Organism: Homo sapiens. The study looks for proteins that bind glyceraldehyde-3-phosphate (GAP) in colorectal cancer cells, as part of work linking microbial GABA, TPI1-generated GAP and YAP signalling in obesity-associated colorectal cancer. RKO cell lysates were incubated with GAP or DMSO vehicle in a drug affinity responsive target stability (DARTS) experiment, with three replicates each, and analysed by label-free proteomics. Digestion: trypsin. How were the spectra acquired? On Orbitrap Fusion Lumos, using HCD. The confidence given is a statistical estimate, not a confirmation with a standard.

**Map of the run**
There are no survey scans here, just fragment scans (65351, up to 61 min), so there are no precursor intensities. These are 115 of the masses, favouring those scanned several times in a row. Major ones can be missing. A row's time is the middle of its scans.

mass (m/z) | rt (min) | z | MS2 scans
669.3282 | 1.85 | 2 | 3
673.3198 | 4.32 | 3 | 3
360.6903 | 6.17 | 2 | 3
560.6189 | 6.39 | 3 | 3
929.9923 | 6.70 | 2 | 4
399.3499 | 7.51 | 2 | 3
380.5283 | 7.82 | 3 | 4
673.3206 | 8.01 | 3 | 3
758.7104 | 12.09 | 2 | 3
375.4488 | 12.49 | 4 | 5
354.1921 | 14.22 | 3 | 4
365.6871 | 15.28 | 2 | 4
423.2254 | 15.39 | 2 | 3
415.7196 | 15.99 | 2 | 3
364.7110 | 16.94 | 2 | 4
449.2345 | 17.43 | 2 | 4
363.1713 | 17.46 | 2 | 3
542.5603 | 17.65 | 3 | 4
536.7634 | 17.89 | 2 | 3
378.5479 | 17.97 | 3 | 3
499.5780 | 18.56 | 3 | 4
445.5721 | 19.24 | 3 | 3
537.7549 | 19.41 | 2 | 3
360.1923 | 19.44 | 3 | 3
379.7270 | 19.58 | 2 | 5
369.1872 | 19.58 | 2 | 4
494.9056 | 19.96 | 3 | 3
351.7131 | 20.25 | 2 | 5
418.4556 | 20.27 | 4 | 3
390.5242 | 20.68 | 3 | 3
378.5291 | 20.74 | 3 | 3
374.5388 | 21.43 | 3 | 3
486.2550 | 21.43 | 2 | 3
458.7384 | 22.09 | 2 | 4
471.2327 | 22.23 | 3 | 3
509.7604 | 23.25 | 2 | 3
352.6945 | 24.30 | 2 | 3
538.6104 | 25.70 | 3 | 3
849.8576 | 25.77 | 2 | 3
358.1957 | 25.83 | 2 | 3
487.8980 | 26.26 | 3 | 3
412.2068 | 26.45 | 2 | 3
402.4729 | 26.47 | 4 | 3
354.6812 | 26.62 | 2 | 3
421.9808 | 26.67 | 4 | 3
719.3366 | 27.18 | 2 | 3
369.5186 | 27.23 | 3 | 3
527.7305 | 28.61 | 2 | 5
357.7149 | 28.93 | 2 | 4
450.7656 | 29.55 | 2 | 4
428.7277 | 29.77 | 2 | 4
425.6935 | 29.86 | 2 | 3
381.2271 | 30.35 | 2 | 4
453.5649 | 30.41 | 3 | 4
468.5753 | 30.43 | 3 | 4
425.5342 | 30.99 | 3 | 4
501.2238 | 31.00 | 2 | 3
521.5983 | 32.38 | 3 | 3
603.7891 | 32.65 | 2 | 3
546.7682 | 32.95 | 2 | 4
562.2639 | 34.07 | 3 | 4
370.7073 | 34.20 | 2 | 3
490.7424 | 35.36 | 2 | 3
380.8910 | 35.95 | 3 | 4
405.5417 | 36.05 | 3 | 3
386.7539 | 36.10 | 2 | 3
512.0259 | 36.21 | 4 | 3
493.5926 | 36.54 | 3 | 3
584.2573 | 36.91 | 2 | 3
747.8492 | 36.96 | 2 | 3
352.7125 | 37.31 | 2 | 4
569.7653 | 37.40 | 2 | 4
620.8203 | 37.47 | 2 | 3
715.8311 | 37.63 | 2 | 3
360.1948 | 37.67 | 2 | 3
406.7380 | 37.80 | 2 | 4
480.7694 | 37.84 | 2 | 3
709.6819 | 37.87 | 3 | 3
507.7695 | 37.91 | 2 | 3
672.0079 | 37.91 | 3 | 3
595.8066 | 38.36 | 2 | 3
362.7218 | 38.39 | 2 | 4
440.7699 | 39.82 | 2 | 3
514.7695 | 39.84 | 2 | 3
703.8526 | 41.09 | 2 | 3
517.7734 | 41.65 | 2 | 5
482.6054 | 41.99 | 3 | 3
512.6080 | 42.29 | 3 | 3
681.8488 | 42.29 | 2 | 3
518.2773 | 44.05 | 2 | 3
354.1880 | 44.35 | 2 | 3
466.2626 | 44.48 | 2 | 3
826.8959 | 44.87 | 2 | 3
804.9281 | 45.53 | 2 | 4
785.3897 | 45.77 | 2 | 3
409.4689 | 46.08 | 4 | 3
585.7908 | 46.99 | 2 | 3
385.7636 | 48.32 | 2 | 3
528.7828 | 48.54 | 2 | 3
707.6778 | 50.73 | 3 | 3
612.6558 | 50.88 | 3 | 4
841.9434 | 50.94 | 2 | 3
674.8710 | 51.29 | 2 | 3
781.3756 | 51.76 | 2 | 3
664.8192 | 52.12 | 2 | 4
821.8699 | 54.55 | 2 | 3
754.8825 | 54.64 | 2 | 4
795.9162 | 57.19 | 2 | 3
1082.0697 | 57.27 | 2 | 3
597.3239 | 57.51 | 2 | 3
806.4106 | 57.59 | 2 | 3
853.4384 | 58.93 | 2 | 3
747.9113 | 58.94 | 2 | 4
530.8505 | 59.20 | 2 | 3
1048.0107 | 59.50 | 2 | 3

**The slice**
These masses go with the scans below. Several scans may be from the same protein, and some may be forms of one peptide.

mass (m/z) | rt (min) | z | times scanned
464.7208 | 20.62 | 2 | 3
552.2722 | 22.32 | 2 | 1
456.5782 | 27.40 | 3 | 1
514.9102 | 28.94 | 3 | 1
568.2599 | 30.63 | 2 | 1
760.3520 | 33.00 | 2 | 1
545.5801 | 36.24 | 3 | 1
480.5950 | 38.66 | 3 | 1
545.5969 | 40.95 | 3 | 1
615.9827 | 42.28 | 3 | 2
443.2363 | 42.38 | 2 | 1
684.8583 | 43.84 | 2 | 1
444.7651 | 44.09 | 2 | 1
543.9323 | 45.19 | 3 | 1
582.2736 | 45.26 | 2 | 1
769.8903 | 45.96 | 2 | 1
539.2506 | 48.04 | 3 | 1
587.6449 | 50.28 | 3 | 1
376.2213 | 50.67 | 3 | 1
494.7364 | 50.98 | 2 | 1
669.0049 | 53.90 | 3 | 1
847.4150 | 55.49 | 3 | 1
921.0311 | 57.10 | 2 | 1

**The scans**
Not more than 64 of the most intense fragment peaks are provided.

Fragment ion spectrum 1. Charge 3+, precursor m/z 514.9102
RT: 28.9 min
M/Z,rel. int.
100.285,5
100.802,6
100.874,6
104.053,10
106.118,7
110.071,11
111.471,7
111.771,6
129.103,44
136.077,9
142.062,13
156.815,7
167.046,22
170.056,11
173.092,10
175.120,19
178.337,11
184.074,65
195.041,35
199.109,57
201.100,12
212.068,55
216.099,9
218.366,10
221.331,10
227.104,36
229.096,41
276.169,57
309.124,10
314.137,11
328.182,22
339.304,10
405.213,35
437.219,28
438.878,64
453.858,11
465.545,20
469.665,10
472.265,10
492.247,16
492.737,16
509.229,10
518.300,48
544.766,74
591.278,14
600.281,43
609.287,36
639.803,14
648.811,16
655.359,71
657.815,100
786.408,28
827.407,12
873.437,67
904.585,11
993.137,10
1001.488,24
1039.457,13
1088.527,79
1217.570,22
Explained peaks: y1 +R = 175.120 | y2 +T = 276.169 | y3 +E = 405.213 | y4 +L = 518.300 | y5 +H = 655.359 | y5++ = 328.182 | y6 +M = 786.408 | y7 +S = 873.437 | y7++ = 437.219 | y8 +Q = 1001.488 | y9 +S = 1088.527 | y9++ = 544.766 | y10 +E = 1217.570 | y10++ = 609.287 | y11++ +P = 657.815 | y11+++ = 438.878 | b2 +NN = 229.096 | y8-H2O++ = 492.247 | y8-NH3++ = 492.737 | y10-H2O++ = 600.281 | y11-H2O++ = 648.811 | b2-NH3 = 212.068 | b3-NH3 = 309.124 | a2 = 201.100 | parent-NH3+++ = 509.229 | internal PE-CO = 199.109 | internal SQ = 216.099 | internal PE = 227.104 | internal PES = 314.137 | imm M = 104.053 | imm H = 110.071
Possible identities:
1. NNPESQSMHLETR (0.99)
Source protein: Eukaryotic translation initiation factor 3 subunit A (EIF3A, Q14152)

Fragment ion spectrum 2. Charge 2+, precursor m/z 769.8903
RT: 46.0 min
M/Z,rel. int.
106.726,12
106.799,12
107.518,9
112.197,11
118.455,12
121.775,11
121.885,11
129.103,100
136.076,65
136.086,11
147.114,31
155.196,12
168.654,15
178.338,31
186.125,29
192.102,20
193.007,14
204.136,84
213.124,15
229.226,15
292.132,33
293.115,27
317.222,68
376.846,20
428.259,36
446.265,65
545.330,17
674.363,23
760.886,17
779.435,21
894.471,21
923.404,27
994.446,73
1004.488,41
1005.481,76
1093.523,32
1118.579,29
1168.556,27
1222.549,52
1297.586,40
Explained peaks: y1 +K = 147.114 | y2 +G = 204.136 | y3 +L = 317.222 | y4 +E = 446.265 | y5 +V = 545.330 | y7 +YA = 779.435 | y8 +N[Deamidated] = 894.471 | y10 +NC[Carbamidomethyl] = 1168.556 | y11 +E = 1297.586 | b7 = 923.404 | b8 +A = 994.446 | b9 +V = 1093.523 | b10 +E = 1222.549 | y1-H2O = 129.103 | y2-H2O = 186.125 | y4-H2O = 428.259 | parent-H2O++ = 760.886 | imm Y = 136.076
Possible identities:
1. KLENC[Carbamidomethyl]N[Deamidated]YAVELGK (0.99)
Source protein: Plastin-2 (LCP1, P13796) (or a close relative)

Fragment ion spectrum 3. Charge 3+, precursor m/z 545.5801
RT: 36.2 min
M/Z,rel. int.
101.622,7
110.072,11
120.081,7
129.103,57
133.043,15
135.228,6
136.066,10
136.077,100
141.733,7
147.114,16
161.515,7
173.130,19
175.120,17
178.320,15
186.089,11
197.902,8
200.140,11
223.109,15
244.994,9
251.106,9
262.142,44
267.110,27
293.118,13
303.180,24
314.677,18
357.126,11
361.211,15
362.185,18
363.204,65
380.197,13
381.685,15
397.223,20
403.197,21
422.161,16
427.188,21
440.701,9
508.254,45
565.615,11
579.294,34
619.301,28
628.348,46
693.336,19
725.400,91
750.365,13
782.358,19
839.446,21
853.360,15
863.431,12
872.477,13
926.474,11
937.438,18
Explained peaks: y2 +KD = 262.142 | y3 +V = 361.211 | y5 +EE = 619.301 | y6 +Y = 782.358 | b2 +HE = 267.110 | b3 +L = 380.197 | b4 +Q = 508.254 | b5 +A = 579.294 | b6 +N = 693.336 | b7 +C[Carbamidomethyl] = 853.360 | b7++ = 427.188 | b3-H2O = 362.185 | internal YEE = 422.161 | imm H = 110.072 | imm C(cam) = 133.043 | imm Y = 136.077
Possible identities:
1. HELQANC[Carbamidomethyl]YEEVKD (0.99)
Source protein: Cofilin-1 (CFL1, P23528)

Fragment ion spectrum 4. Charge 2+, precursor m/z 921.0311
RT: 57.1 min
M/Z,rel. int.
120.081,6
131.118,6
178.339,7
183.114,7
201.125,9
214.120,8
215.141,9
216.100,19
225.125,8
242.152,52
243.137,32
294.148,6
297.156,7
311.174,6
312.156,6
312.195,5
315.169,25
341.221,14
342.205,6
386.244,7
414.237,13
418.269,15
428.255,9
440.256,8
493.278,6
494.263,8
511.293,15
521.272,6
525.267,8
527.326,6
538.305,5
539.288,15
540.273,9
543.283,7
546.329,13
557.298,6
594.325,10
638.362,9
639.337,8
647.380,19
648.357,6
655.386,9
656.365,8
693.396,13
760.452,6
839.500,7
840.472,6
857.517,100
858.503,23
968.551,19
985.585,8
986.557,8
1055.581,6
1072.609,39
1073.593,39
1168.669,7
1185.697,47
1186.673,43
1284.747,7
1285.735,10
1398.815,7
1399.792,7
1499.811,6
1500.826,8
Explained peaks: y4 = 418.269 | y5 +Q = 546.329 | y6 +T = 647.380 | y7 +L = 760.452 | y8 +P = 857.517 | y9 +Q = 985.585 | y10 +S = 1072.609 | y11 +L = 1185.697 | y12 +V = 1284.747 | y13 +N[Deamidated] = 1399.792 | y14 +T = 1500.826 | b2 +LQ = 242.152 | b3 +V = 341.221 | b5 +TN[Deamidated] = 557.298 | b6 +V = 656.365 | y8-H2O = 839.500 | y9-NH3 = 968.551 | y10-NH3 = 1055.581 | y11-NH3 = 1168.669 | b2-NH3 = 225.125 | b5-H2O = 539.288 | b5-NH3 = 540.273 | b6-H2O = 638.362 | b6-NH3 = 639.337 | internal VT-H2O = 183.114 | internal VT = 201.125 | internal LT = 215.141 | internal SQ = 216.100 | internal PLT = 312.195 | internal LTQA = 414.237 | internal VLSQ = 428.255 | internal QPLT = 440.256 | internal PLTQA = 511.293
Possible identities:
1. LQVTN[Deamidated]VLSQPLTQATVK (0.85)
2. LQVTNVLSQ[Deamidated]PLTQATVK (0.10)
The doubt is over which residue is modified.
Source protein: Dolichyl-diphosphooligosaccharide--protein glycosyltransferase subunit 2 (RPN2, P04844)

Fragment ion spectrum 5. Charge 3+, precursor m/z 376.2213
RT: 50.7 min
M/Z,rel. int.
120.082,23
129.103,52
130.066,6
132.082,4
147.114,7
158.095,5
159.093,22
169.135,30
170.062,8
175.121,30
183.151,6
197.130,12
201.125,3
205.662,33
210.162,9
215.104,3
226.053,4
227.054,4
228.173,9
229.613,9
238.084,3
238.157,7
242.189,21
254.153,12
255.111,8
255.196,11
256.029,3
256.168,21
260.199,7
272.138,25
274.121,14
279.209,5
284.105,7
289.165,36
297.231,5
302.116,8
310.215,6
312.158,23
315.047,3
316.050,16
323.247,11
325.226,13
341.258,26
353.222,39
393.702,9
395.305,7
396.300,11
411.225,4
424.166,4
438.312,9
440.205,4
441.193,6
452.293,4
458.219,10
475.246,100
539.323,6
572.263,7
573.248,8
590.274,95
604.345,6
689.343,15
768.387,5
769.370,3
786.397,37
Explained peaks: y1 +R = 175.121 | y2 +N = 289.165 | y3 +W = 475.246 | y4 +D = 590.274 | y5 +V = 689.343 | y6 +P = 786.397 | y6++ = 393.702 | b2 +IK = 242.189 | b3 +V = 341.258 | b4 +P = 438.312 | y1-NH3 = 158.095 | y2-NH3 = 272.138 | y3-NH3 = 458.219 | y3-NH3++ = 229.613 | y4-H2O = 572.263 | y4-NH3 = 573.248 | y6-H2O = 768.387 | y6-NH3 = 769.370 | b3-H2O = 323.247 | internal VP-CO = 169.135 | internal VP = 197.130 | internal VD = 215.104 | internal KV = 228.173 | internal DW-CO = 274.121 | internal DW = 302.116 | internal PVD = 312.158 | internal KVP = 325.226 | internal VPVD = 411.225 | imm W = 159.093
Possible identities:
1. IKVPVDWNR (0.99)
Source protein: Plastin-2 (LCP1, P13796)

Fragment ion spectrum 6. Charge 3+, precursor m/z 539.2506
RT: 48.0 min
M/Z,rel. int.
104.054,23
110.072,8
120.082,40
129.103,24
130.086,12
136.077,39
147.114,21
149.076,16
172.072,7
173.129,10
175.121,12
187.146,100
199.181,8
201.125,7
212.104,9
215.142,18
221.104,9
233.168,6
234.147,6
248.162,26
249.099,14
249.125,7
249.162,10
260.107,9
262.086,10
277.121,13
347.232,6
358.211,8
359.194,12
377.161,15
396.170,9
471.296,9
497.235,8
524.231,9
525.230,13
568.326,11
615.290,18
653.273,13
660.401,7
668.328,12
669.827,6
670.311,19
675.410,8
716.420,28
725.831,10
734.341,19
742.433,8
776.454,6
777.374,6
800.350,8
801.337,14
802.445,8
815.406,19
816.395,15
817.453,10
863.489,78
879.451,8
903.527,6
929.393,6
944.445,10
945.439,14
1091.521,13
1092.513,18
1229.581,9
Explained peaks: y1 +K = 147.114 | y2 +T = 248.162 | y5 +EYQ = 668.328 | y6 +F = 815.406 | y7 +E = 944.445 | y8 +F = 1091.521 | b2 +MQ = 260.107 | b4 +QH = 525.230 | b6 +FE = 801.337 | y1-H2O = 129.103 | y1-NH3 = 130.086 | y3-H2O = 358.211 | y3-NH3 = 359.194 | y10-H2O++ = 669.827 | y10-NH3++ = 670.311 | y11-NH3++ = 734.341 | a4 = 497.235 | imm M = 104.054 | imm H = 110.072 | imm F = 120.082 | imm Y = 136.077
Possible identities:
1. MQQHFEFEYQTK (0.99)
Source protein: Asparagine synthetase [glutamine-hydrolyzing] (ASNS, P08243)

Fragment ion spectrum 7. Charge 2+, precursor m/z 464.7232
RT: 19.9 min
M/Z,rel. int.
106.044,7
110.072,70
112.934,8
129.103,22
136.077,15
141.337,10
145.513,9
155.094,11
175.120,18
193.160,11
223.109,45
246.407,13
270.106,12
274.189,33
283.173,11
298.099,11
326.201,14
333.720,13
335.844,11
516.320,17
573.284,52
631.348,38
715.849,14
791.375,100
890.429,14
Explained peaks: y1 +R = 175.120 | y2 +V = 274.189 | y4 +LQ[Deamidated] = 516.320 | y5 +D = 631.348 | y6 +C[Carbamidomethyl] = 791.375 | b2 +HC[Carbamidomethyl] = 298.099 | a2 = 270.106 | imm H = 110.072
Possible identities:
1. HC[Carbamidomethyl]DLQ[Deamidated]VR (0.98)
Source protein: Eukaryotic translation initiation factor 3 subunit A (EIF3A, Q14152)

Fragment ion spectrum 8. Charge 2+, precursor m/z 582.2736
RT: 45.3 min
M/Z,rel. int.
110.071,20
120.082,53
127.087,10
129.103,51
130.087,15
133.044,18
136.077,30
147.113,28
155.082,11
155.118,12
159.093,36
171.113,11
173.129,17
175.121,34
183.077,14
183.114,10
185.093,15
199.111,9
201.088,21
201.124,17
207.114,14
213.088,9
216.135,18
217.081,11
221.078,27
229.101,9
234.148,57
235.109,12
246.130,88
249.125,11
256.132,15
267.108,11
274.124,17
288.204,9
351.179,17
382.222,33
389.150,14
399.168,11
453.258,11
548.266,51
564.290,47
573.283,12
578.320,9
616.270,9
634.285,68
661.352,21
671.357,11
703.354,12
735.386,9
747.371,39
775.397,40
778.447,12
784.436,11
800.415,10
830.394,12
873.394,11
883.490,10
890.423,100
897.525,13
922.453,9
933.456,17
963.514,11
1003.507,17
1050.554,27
Explained peaks: y1 +R = 175.121 | y4 +C[Carbamidomethyl]VN = 548.266 | y5 +L = 661.352 | y6 +N = 775.397 | y7 +D = 890.423 | y8 +L = 1003.507 | b2 +C[Carbamidomethyl]L = 274.124 | b3 +D = 389.150 | y7-NH3 = 873.394 | a1 = 133.044 | a2 = 246.130
Possible identities:
1. C[Carbamidomethyl]LDNLC[Carbamidomethyl]VNR (0.99)
Source protein: Glioma pathogenesis-related protein 1 (GLIPR1, P48060)

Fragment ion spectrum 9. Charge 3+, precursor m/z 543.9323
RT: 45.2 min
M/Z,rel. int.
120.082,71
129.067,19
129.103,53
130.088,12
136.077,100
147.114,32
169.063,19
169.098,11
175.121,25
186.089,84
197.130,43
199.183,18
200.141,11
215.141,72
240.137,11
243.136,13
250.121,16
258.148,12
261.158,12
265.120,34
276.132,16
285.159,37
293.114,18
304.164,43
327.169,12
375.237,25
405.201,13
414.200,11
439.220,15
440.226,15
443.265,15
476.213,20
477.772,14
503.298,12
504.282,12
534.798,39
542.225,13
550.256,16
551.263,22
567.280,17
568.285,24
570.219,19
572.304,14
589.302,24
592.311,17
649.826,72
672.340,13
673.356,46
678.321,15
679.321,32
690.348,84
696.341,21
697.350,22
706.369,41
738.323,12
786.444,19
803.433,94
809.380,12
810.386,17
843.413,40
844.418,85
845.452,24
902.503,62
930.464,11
Explained peaks: no assignments
Possible identities: unassigned

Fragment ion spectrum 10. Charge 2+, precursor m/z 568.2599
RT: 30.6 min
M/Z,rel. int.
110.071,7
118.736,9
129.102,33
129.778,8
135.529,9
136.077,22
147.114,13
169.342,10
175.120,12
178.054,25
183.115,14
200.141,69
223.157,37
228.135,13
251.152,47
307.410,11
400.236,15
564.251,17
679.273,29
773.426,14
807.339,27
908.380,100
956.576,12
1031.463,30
Explained peaks: y1 +R = 175.120 | y4 +EMQ[Deamidated] = 564.251 | y5 +D = 679.273 | y6 +Q = 807.339 | y7 +T = 908.380 | b2 +NL = 228.135 | a2 = 200.141
Possible identities:
1. NLTQDEMQ[Deamidated]R (0.95)
Source protein: Eukaryotic translation initiation factor 3 subunit A (EIF3A, Q14152)

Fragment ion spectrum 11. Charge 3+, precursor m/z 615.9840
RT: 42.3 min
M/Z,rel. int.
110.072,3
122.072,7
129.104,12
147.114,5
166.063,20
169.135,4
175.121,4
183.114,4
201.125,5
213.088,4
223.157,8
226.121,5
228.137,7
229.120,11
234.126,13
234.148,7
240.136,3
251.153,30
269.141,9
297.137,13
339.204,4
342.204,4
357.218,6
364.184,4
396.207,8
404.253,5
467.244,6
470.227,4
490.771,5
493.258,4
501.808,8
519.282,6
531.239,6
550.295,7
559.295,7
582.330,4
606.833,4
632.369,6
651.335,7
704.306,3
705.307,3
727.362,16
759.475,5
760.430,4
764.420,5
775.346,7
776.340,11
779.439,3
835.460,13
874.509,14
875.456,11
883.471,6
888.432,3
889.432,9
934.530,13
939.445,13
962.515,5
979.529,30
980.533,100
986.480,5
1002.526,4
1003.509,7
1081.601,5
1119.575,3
Explained peaks: y1 +K = 147.114 | y4 +SHC[Carbamidomethyl] = 531.239 | y6 +PV = 727.362 | y6++ = 364.184 | y8 +PD = 939.445 | y8++ = 470.227 | b3 +DKL = 357.218 | b5 +PQ = 582.330 | b10 = 1119.575 | y1-H2O = 129.104 | b2-H2O = 226.121 | b3-H2O = 339.204 | imm H = 110.072
Possible identities:
1. DKLPQPVQ[Deamidated]PDPVSHC[Carbamidomethyl]K (0.45)
2. DKLPQ[Deamidated]PVQPDPVSHC[Carbamidomethyl]K (0.15)
3. DKLPQPVQPDPVSHC[Carbamidomethyl]K at M+1 (0.10)
Source protein: Integrin beta-1 (ITGB1, P05556), if the peptide is right

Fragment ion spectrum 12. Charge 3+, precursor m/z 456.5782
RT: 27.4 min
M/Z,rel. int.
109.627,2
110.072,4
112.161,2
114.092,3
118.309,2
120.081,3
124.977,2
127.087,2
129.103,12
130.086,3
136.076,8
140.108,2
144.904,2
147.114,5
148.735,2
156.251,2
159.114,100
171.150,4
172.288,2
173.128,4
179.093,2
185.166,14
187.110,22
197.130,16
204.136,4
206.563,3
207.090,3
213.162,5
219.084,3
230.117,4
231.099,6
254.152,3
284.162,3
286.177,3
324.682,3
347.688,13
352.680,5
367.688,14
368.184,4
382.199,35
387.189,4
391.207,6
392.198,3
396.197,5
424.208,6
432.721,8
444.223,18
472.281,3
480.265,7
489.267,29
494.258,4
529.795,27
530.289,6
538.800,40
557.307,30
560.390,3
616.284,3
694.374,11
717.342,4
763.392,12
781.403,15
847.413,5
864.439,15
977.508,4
Explained peaks: no assignments
Possible identities: unknown

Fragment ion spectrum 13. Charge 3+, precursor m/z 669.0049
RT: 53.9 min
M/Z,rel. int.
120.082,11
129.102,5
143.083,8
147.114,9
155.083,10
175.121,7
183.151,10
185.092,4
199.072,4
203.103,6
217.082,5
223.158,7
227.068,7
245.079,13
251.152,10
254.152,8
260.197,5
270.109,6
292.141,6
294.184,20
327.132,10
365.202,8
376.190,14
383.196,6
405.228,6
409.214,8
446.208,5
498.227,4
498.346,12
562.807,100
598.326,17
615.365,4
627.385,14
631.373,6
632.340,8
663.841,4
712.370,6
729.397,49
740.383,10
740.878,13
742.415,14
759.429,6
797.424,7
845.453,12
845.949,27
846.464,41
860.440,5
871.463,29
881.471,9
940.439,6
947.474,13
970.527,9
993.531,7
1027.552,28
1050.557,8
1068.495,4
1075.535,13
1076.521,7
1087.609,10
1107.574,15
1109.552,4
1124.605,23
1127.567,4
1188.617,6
Explained peaks: y1 +R = 175.121 | y5 = 632.340 | y6 +P = 729.397 | y6++ = 365.202 | y7 +M = 860.440 | y8 +S = 947.474 | y9 +Q = 1075.535 | y10 +L = 1188.617 | y13++ +GPH = 740.383 | y15++ +PI = 845.453 | b2 +ED = 245.079 | y6-NH3 = 712.370 | b2-H2O = 227.068 | b11-H2O = 1127.567 | a2 = 217.082 | internal GPH = 292.141 | internal IGPH = 405.228 | internal PIGPHL = 615.365 | y13++ isotope = 740.878
Possible identities:
1. EDAPIGPHLQSMPSEQIR (0.99)
Source protein: Eukaryotic translation initiation factor 3 subunit A (EIF3A, Q14152)
Probable co-eluting peptide: ETGGFSQEELLK (2+, m/z 669.34): y1 = 147.114 | y2 = 260.197 | y5 = 631.373 | y6 = 759.429 | y7 = 846.464 | y8 = 993.531 | y9 = 1050.557 | y10 = 1107.574

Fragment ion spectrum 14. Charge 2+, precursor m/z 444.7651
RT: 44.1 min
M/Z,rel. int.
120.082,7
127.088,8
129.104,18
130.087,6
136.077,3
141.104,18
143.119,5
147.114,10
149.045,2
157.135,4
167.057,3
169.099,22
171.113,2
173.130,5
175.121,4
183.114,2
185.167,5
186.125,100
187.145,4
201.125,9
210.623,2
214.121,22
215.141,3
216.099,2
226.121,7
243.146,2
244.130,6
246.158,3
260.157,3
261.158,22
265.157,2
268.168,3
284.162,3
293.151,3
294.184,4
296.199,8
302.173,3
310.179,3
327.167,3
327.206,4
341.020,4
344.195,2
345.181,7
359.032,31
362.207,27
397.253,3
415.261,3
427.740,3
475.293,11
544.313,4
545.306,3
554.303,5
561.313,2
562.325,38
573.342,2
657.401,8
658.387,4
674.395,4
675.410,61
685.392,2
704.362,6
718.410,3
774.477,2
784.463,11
Explained peaks: y1 +K = 147.114 | y2 +N = 261.158 | y3 +T = 362.207 | y4 +L = 475.293 | y5 +S = 562.325 | y6 +L = 675.410 | y7 +V = 774.477 | b2 +NV = 214.121 | b3 +L = 327.206 | y1-H2O = 129.104 | y1-NH3 = 130.087 | y2-H2O = 243.146 | y2-NH3 = 244.130 | y3-H2O = 344.195 | y3-NH3 = 345.181 | y5-H2O = 544.313 | y6-H2O = 657.401 | y6-NH3 = 658.387 | b3-NH3 = 310.179 | a2 = 186.125 | internal LS-CO = 173.130 | internal LS-H2O = 183.114 | internal LT-CO = 187.145 | internal LS = 201.125 | internal LT = 215.141 | internal TN = 216.099 | internal SLT-H2O = 284.162 | internal SLT = 302.173 | internal LSLT = 415.261
Possible identities:
1. NVLSLTNK (0.99)
Source protein: Integrin beta-1 (ITGB1, P05556)

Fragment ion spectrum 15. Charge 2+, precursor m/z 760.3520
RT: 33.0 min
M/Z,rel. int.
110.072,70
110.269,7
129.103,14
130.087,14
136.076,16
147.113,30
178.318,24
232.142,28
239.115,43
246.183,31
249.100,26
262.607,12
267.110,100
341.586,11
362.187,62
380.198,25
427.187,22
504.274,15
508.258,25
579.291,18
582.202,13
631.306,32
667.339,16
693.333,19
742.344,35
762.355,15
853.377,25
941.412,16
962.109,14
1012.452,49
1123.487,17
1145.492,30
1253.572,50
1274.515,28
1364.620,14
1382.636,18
Relative to scan 3, this peptide measures about 115.03 Da lighter. Shared peaks include that scan's b2, b3, b4, b5, b6, b7 and b7++. Moved by the same mass: that scan's y2 to 147.113 (y1 here), y3 to 246.183 (y2 here), y5 to 504.274 (y4 here), y6 to 667.339 (y5 here).
Explained peaks: y1 +K = 147.113 | y2 +V = 246.183 | y4 +EE = 504.274 | y5 +Y = 667.339 | y7 +NC[Carbamidomethyl] = 941.412 | y8 +A = 1012.452 | y10 +LQ = 1253.572 | y11 +E = 1382.636 | b2 +HE = 267.110 | b3 +L = 380.198 | b4 +Q = 508.258 | b5 +A = 579.291 | b6 +N = 693.333 | b7 +C[Carbamidomethyl] = 853.377 | b7++ = 427.187 | b9 +YE = 1145.492 | b10 +E = 1274.515 | y1-H2O = 129.103 | y1-NH3 = 130.087 | y9-NH3 = 1123.487 | y11-H2O = 1364.620 | b2-H2O = 249.100 | b3-H2O = 362.187 | a2 = 239.115 | imm H = 110.072 | imm Y = 136.076
Possible identities:
1. HELQANC[Carbamidomethyl]YEEVK (0.99)
Source protein: Cofilin-1 (CFL1, P23528)

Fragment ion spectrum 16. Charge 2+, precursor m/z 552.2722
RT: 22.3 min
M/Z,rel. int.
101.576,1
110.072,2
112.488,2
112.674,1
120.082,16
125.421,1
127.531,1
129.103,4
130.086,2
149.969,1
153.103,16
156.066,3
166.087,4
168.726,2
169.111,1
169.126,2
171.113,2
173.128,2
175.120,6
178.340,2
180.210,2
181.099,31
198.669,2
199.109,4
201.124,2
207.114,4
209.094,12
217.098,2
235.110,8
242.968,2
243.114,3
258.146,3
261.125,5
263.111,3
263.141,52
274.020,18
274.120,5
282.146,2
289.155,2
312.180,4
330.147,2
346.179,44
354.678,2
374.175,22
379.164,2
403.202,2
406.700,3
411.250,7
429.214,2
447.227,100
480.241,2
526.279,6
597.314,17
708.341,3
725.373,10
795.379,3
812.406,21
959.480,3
Explained peaks: y1 +R = 175.120 | y2 +H = 312.180 | y3 +V = 411.250 | y4 +D = 526.279 | y5 +A = 597.314 | y6 +Q = 725.373 | y7 +S = 812.406 | y8 +F = 959.480 | y8++ = 480.241 | b4 = 379.164 | y6-NH3 = 708.341 | y6-NH3++ = 354.678 | y7-NH3 = 795.379 | b3-H2O = 274.120 | imm H = 110.072 | imm F = 120.082
Possible identities:
1. GSFSQADVHR (0.99)
Source protein: Transcription factor p65 (RELA, Q04206)

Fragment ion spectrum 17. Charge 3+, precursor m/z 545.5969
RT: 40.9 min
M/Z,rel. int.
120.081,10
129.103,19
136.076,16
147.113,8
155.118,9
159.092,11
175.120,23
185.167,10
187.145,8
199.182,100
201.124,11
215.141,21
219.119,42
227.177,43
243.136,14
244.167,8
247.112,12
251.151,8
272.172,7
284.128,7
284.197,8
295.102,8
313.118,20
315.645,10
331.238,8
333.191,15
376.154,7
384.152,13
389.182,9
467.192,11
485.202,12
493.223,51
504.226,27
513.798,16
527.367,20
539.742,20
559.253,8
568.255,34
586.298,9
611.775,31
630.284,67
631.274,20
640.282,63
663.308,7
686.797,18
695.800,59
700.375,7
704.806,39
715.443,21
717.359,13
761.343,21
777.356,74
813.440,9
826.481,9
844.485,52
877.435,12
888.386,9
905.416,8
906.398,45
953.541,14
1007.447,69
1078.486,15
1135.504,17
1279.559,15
Explained peaks: y1 +R = 175.120 | y3 +SA = 333.191 | y4 +C[Carbamidomethyl] = 493.223 | y4++ = 247.112 | y5 +H = 630.284 | y5++ = 315.645 | y6 +F = 777.356 | y6++ = 389.182 | y7 +E = 906.398 | y8 +T = 1007.447 | y8++ = 504.226 | y9 +A = 1078.486 | y9++ = 539.742 | y10 +G = 1135.504 | y10++ = 568.255 | y11++ +S = 611.775 | y12 +G = 1279.559 | y12++ = 640.282 | y13++ +E = 704.806 | y14++ +L = 761.343 | b2 +IL = 227.177 | y7-H2O = 888.386 | y10-H2O++ = 559.253 | y12-H2O++ = 631.274 | y13-H2O++ = 695.800 | a2 = 199.182 | internal LE-CO = 215.141 | internal LE = 243.136 | imm F = 120.081
Possible identities:
1. ILEGSGATEFHC[Carbamidomethyl]SAR (0.99)
Source protein: Copper homeostasis protein cutC homolog (CUTC, Q9NTM9)
Probable co-eluting peptide: M[Oxidation]VESTPVAIK (2+, m/z 545.80): y1 = 147.113 | y3 = 331.238 | b3 = 376.154 | y7 = 715.443 | y8 = 844.485

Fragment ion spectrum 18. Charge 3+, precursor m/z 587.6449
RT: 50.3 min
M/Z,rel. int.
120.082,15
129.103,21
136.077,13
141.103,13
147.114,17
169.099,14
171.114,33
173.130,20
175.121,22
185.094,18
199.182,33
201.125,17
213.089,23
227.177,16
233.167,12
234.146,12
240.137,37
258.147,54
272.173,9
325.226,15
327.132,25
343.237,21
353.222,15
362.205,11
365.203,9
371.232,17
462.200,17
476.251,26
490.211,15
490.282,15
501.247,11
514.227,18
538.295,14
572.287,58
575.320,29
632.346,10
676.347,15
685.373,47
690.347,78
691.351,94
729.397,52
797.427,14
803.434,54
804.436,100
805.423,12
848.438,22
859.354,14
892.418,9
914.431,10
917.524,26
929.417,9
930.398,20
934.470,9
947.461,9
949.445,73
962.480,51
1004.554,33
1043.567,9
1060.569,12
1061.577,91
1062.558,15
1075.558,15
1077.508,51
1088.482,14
Against scan 13, the neutral mass is about 244.08 Da lighter. Shared peaks include scan 13's y1, y5, y6, y6++ and y8.
Explained peaks: y1 +R = 175.121 | y5 = 632.346 | y6 +P = 729.397 | y6++ = 365.203 | y8 +SM = 947.461 | b2 +AP = 169.099 | b8-NH3 = 797.427 | a2 = 141.103
Possible identities:
1. APIGPHLQSMPSEQIR (0.65)
Source protein: Eukaryotic translation initiation factor 3 subunit A (EIF3A, Q14152), if the peptide is right

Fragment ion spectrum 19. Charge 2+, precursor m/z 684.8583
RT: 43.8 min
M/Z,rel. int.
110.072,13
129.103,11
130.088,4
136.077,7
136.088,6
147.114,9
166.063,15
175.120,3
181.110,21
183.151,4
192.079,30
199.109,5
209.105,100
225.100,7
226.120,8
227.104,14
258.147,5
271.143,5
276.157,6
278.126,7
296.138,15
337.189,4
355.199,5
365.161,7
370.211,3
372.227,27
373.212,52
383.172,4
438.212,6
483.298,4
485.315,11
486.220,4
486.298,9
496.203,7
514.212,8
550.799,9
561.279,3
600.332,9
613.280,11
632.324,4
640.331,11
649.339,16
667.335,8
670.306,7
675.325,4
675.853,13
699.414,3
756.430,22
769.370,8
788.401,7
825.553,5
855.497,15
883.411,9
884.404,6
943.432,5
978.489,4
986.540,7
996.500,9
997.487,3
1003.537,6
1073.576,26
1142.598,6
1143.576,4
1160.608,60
Explained peaks: y1 +K = 147.114 | y2 +Q[Deamidated] = 276.157 | y3 +P = 373.212 | y4 +L = 486.298 | y5 +N = 600.332 | y6 +V = 699.414 | y7 +G = 756.430 | y8 +V = 855.497 | y9 +M = 986.540 | y10 +S = 1073.576 | y11 +S = 1160.608 | y12++ +H = 649.339 | b2 +AH = 209.105 | b3 +S = 296.138 | b4 +S = 383.172 | b5 +M = 514.212 | b6 +V = 613.280 | b7 +G = 670.306 | b8 +V = 769.370 | b9 +N = 883.411 | b10 +L = 996.500 | y1-H2O = 129.103 | y1-NH3 = 130.088 | y2-H2O = 258.147 | y3-H2O = 355.199 | y7-NH3++ = 370.211 | y11-H2O = 1142.598 | y11-NH3 = 1143.576 | y12-H2O++ = 640.331 | b3-H2O = 278.126 | b4-H2O = 365.161 | b5-H2O = 496.203 | b10-H2O = 978.489 | a2 = 181.110 | a5 = 486.220 | parent-H2O++ = 675.853 | internal PQ[Deamidated]-CO = 199.109 | internal HS = 225.100 | internal PQ[Deamidated] = 227.104 | internal GVN = 271.143 | imm H = 110.072
Possible identities:
1. AHSSMVGVNLPQ[Deamidated]K (0.99)
Source protein: Phosphoglycerate kinase 1 (PGK1, P00558)

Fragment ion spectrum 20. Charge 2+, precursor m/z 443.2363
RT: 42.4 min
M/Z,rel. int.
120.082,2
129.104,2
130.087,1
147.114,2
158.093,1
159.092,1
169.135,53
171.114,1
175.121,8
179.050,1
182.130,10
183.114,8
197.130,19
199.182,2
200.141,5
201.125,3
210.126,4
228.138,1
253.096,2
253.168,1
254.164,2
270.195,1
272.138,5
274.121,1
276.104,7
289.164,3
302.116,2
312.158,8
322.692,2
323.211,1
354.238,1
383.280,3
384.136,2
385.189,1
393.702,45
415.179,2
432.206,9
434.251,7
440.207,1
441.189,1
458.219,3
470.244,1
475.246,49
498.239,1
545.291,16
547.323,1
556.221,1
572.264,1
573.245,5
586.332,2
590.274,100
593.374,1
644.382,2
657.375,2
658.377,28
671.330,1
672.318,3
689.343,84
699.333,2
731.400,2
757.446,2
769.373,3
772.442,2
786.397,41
Against scan 5, the neutral mass is about 241.18 Da lighter. The peaks in common include scan 5's y1, y2, y3, y4, y5, y6 and y6++. Moved by the same mass: that scan's b4 to 197.130 (b2 here).
Explained peaks: y1 +R = 175.121 | y2 +N = 289.164 | y3 +W = 475.246 | y4 +D = 590.274 | y5 +V = 689.343 | y6 +P = 786.397 | y6++ = 393.702 | b2 +VP = 197.130 | y1-NH3 = 158.093 | y2-NH3 = 272.138 | y3-NH3 = 458.219 | y4-H2O = 572.264 | y4-NH3 = 573.245 | y5-H2O = 671.330 | y5-NH3 = 672.318 | y6-NH3 = 769.373 | y6-NH3++ = 385.189 | a2 = 169.135 | internal DW-CO = 274.121 | internal DW = 302.116 | internal PVD = 312.158 | internal PVDW = 498.239 | imm W = 159.092
Possible identities:
1. VPVDWNR (0.99)
Source protein: Plastin-2 (LCP1, P13796)

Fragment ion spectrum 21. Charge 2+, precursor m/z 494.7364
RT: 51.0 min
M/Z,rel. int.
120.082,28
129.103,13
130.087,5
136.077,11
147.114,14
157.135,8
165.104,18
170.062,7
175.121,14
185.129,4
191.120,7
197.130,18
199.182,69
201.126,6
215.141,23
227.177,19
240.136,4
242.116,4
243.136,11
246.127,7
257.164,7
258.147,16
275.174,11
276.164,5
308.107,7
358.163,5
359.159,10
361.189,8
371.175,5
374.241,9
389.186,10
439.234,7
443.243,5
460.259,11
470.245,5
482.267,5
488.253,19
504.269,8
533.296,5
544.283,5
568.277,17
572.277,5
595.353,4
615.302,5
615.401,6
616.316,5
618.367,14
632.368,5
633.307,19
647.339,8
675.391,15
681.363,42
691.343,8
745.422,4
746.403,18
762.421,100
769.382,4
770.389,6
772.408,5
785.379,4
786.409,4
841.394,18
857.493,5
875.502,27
Explained peaks: y1 +R = 175.121 | y3 +YT = 439.234 | y4 +Q[Deamidated] = 568.277 | y5 +L = 681.363 | y6 +C[Carbamidomethyl] = 841.394 | b2 +FC[Carbamidomethyl] = 308.107 | imm F = 120.082 | imm Y = 136.077
Possible identities:
1. FC[Carbamidomethyl]LQ[Deamidated]YTR (0.99)
Source protein: Eukaryotic translation initiation factor 3 subunit A (EIF3A, Q14152)

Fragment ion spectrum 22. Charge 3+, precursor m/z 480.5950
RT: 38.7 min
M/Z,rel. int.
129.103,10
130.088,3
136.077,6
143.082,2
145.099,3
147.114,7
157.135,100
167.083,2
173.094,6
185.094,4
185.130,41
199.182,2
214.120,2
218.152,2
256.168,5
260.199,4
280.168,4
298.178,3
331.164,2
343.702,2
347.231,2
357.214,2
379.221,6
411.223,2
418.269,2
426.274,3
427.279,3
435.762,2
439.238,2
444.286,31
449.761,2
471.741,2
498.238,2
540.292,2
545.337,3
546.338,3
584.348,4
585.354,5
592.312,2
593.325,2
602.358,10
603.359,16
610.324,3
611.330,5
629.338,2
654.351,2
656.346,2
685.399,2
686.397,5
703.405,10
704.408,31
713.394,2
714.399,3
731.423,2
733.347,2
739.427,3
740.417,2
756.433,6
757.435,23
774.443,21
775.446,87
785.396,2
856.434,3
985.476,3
Explained peaks: y1 +K = 147.114 | y3 +YT = 411.223 | y5 +KD = 654.351 | y6 +M = 785.396 | y7 +A = 856.434 | y8 +E = 985.476 | y12++ = 656.346 | b6 = 584.348 | y1-H2O = 129.103 | y1-NH3 = 130.088 | imm Y = 136.077
Possible identities:
1. KAAALEAMKDYTK (0.90)
Source protein: Stress-induced-phosphoprotein 1 (STIP1, P31948)

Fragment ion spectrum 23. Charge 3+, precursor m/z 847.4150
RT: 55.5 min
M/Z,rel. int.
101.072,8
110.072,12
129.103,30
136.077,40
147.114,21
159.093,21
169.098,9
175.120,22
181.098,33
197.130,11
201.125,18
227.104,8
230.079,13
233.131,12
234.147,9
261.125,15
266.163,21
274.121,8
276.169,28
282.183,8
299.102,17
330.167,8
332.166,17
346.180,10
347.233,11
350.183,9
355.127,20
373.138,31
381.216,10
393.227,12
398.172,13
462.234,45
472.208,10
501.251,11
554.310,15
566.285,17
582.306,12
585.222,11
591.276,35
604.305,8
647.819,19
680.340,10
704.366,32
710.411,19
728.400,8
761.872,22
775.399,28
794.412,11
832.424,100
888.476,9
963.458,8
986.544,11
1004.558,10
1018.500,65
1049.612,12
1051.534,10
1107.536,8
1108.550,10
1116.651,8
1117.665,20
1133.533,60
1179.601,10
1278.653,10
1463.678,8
Explained peaks: y1 +R = 175.120 | y2 +T = 276.169 | y4 +GE = 462.234 | y5 +E = 591.276 | y6 +L = 704.366 | y7 +A = 775.399 | y8 +G = 832.424 | y9 +W = 1018.500 | y10 +D = 1133.533 | b2 +YP = 261.125 | b3 +A = 332.166 | b5 +LH = 582.306 | b6 +K = 710.411 | b9 +PEN[Deamidated] = 1051.534 | b10 +Q = 1179.601 | b11++ +D = 647.819 | b13++ +ID = 761.872 | y9-NH3++ = 501.251 | a2 = 233.131 | a5 = 554.310 | internal PA = 169.098 | internal PE = 227.104 | internal HK = 266.163 | internal PAL = 282.183 | internal EN[Deamidated]Q-H2O = 355.127 | internal EN[Deamidated]Q = 373.138 | internal N[Deamidated]QDI = 472.208 | internal PEN[Deamidated]QD = 585.222 | imm Q = 101.072 | imm H = 110.072 | imm Y = 136.077 | imm W = 159.093
Possible identities:
1. YPALHKPEN[Deamidated]QDIDWGALEGETR (0.85)
2. YPALHKPENQ[Deamidated]DIDWGALEGETR (0.10)
The doubt is over which residue is modified.
Source protein: Plastin-2 (LCP1, P13796)

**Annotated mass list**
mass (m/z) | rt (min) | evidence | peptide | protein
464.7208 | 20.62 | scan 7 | HC[Carbamidomethyl]DLQ[Deamidated]VR | EIF3A
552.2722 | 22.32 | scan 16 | GSFSQADVHR | RELA
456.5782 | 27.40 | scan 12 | unknown | -
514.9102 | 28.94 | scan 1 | NNPESQSMHLETR | EIF3A
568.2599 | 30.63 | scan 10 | NLTQDEMQ[Deamidated]R | EIF3A
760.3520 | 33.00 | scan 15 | HELQANC[Carbamidomethyl]YEEVK | CFL1
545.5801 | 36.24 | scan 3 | HELQANC[Carbamidomethyl]YEEVKD | CFL1
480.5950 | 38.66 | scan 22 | KAAALEAMKDYTK | STIP1
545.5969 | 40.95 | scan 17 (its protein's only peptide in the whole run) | ILEGSGATEFHC[Carbamidomethyl]SAR | CUTC (rests on one peptide)
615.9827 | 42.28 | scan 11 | DKLPQPVQ[Deamidated]PDPVSHC[Carbamidomethyl]K (only a guess) | ITGB1, if the peptide is right
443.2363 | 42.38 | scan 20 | VPVDWNR | LCP1
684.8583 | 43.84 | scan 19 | AHSSMVGVNLPQ[Deamidated]K | PGK1
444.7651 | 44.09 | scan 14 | NVLSLTNK | ITGB1
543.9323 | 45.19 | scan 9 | unknown | -
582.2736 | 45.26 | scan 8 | C[Carbamidomethyl]LDNLC[Carbamidomethyl]VNR | GLIPR1
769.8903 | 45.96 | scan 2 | KLENC[Carbamidomethyl]N[Deamidated]YAVELGK | LCP1 (or a close relative)
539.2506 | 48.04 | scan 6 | MQQHFEFEYQTK | ASNS
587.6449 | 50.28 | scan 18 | APIGPHLQSMPSEQIR (uncertain) | EIF3A, if the peptide is right
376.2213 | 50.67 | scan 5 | IKVPVDWNR | LCP1
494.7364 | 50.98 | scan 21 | FC[Carbamidomethyl]LQ[Deamidated]YTR | EIF3A
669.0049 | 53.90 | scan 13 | EDAPIGPHLQSMPSEQIR | EIF3A
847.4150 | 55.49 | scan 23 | YPALHKPEN[Deamidated]QDIDWGALEGETR (site uncertain) | LCP1
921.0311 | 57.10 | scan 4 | LQVTN[Deamidated]VLSQPLTQATVK (site uncertain) | RPN2

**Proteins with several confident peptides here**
- Scans 1, 7, 10, 13 and 21: 5 peptides of Eukaryotic translation initiation factor 3 subunit A (EIF3A, Q14152). These scans cover residues 184-190, 221-233, 309-317, 477-483 and 503-520 of its 1382 residues. Scan 18 may belong here too.
- Scans 2, 5, 20 and 23: 4 peptides of Plastin-2 (LCP1, P13796). These scans cover residues 374-395, 433-441 and 456-468 of its 627 residues. 1 of the peptides could also come from a close relative.
- Scans 3 and 15: 2 peptides of Cofilin-1 (CFL1, P23528). These scans cover residues 133-145 of its 166 residues.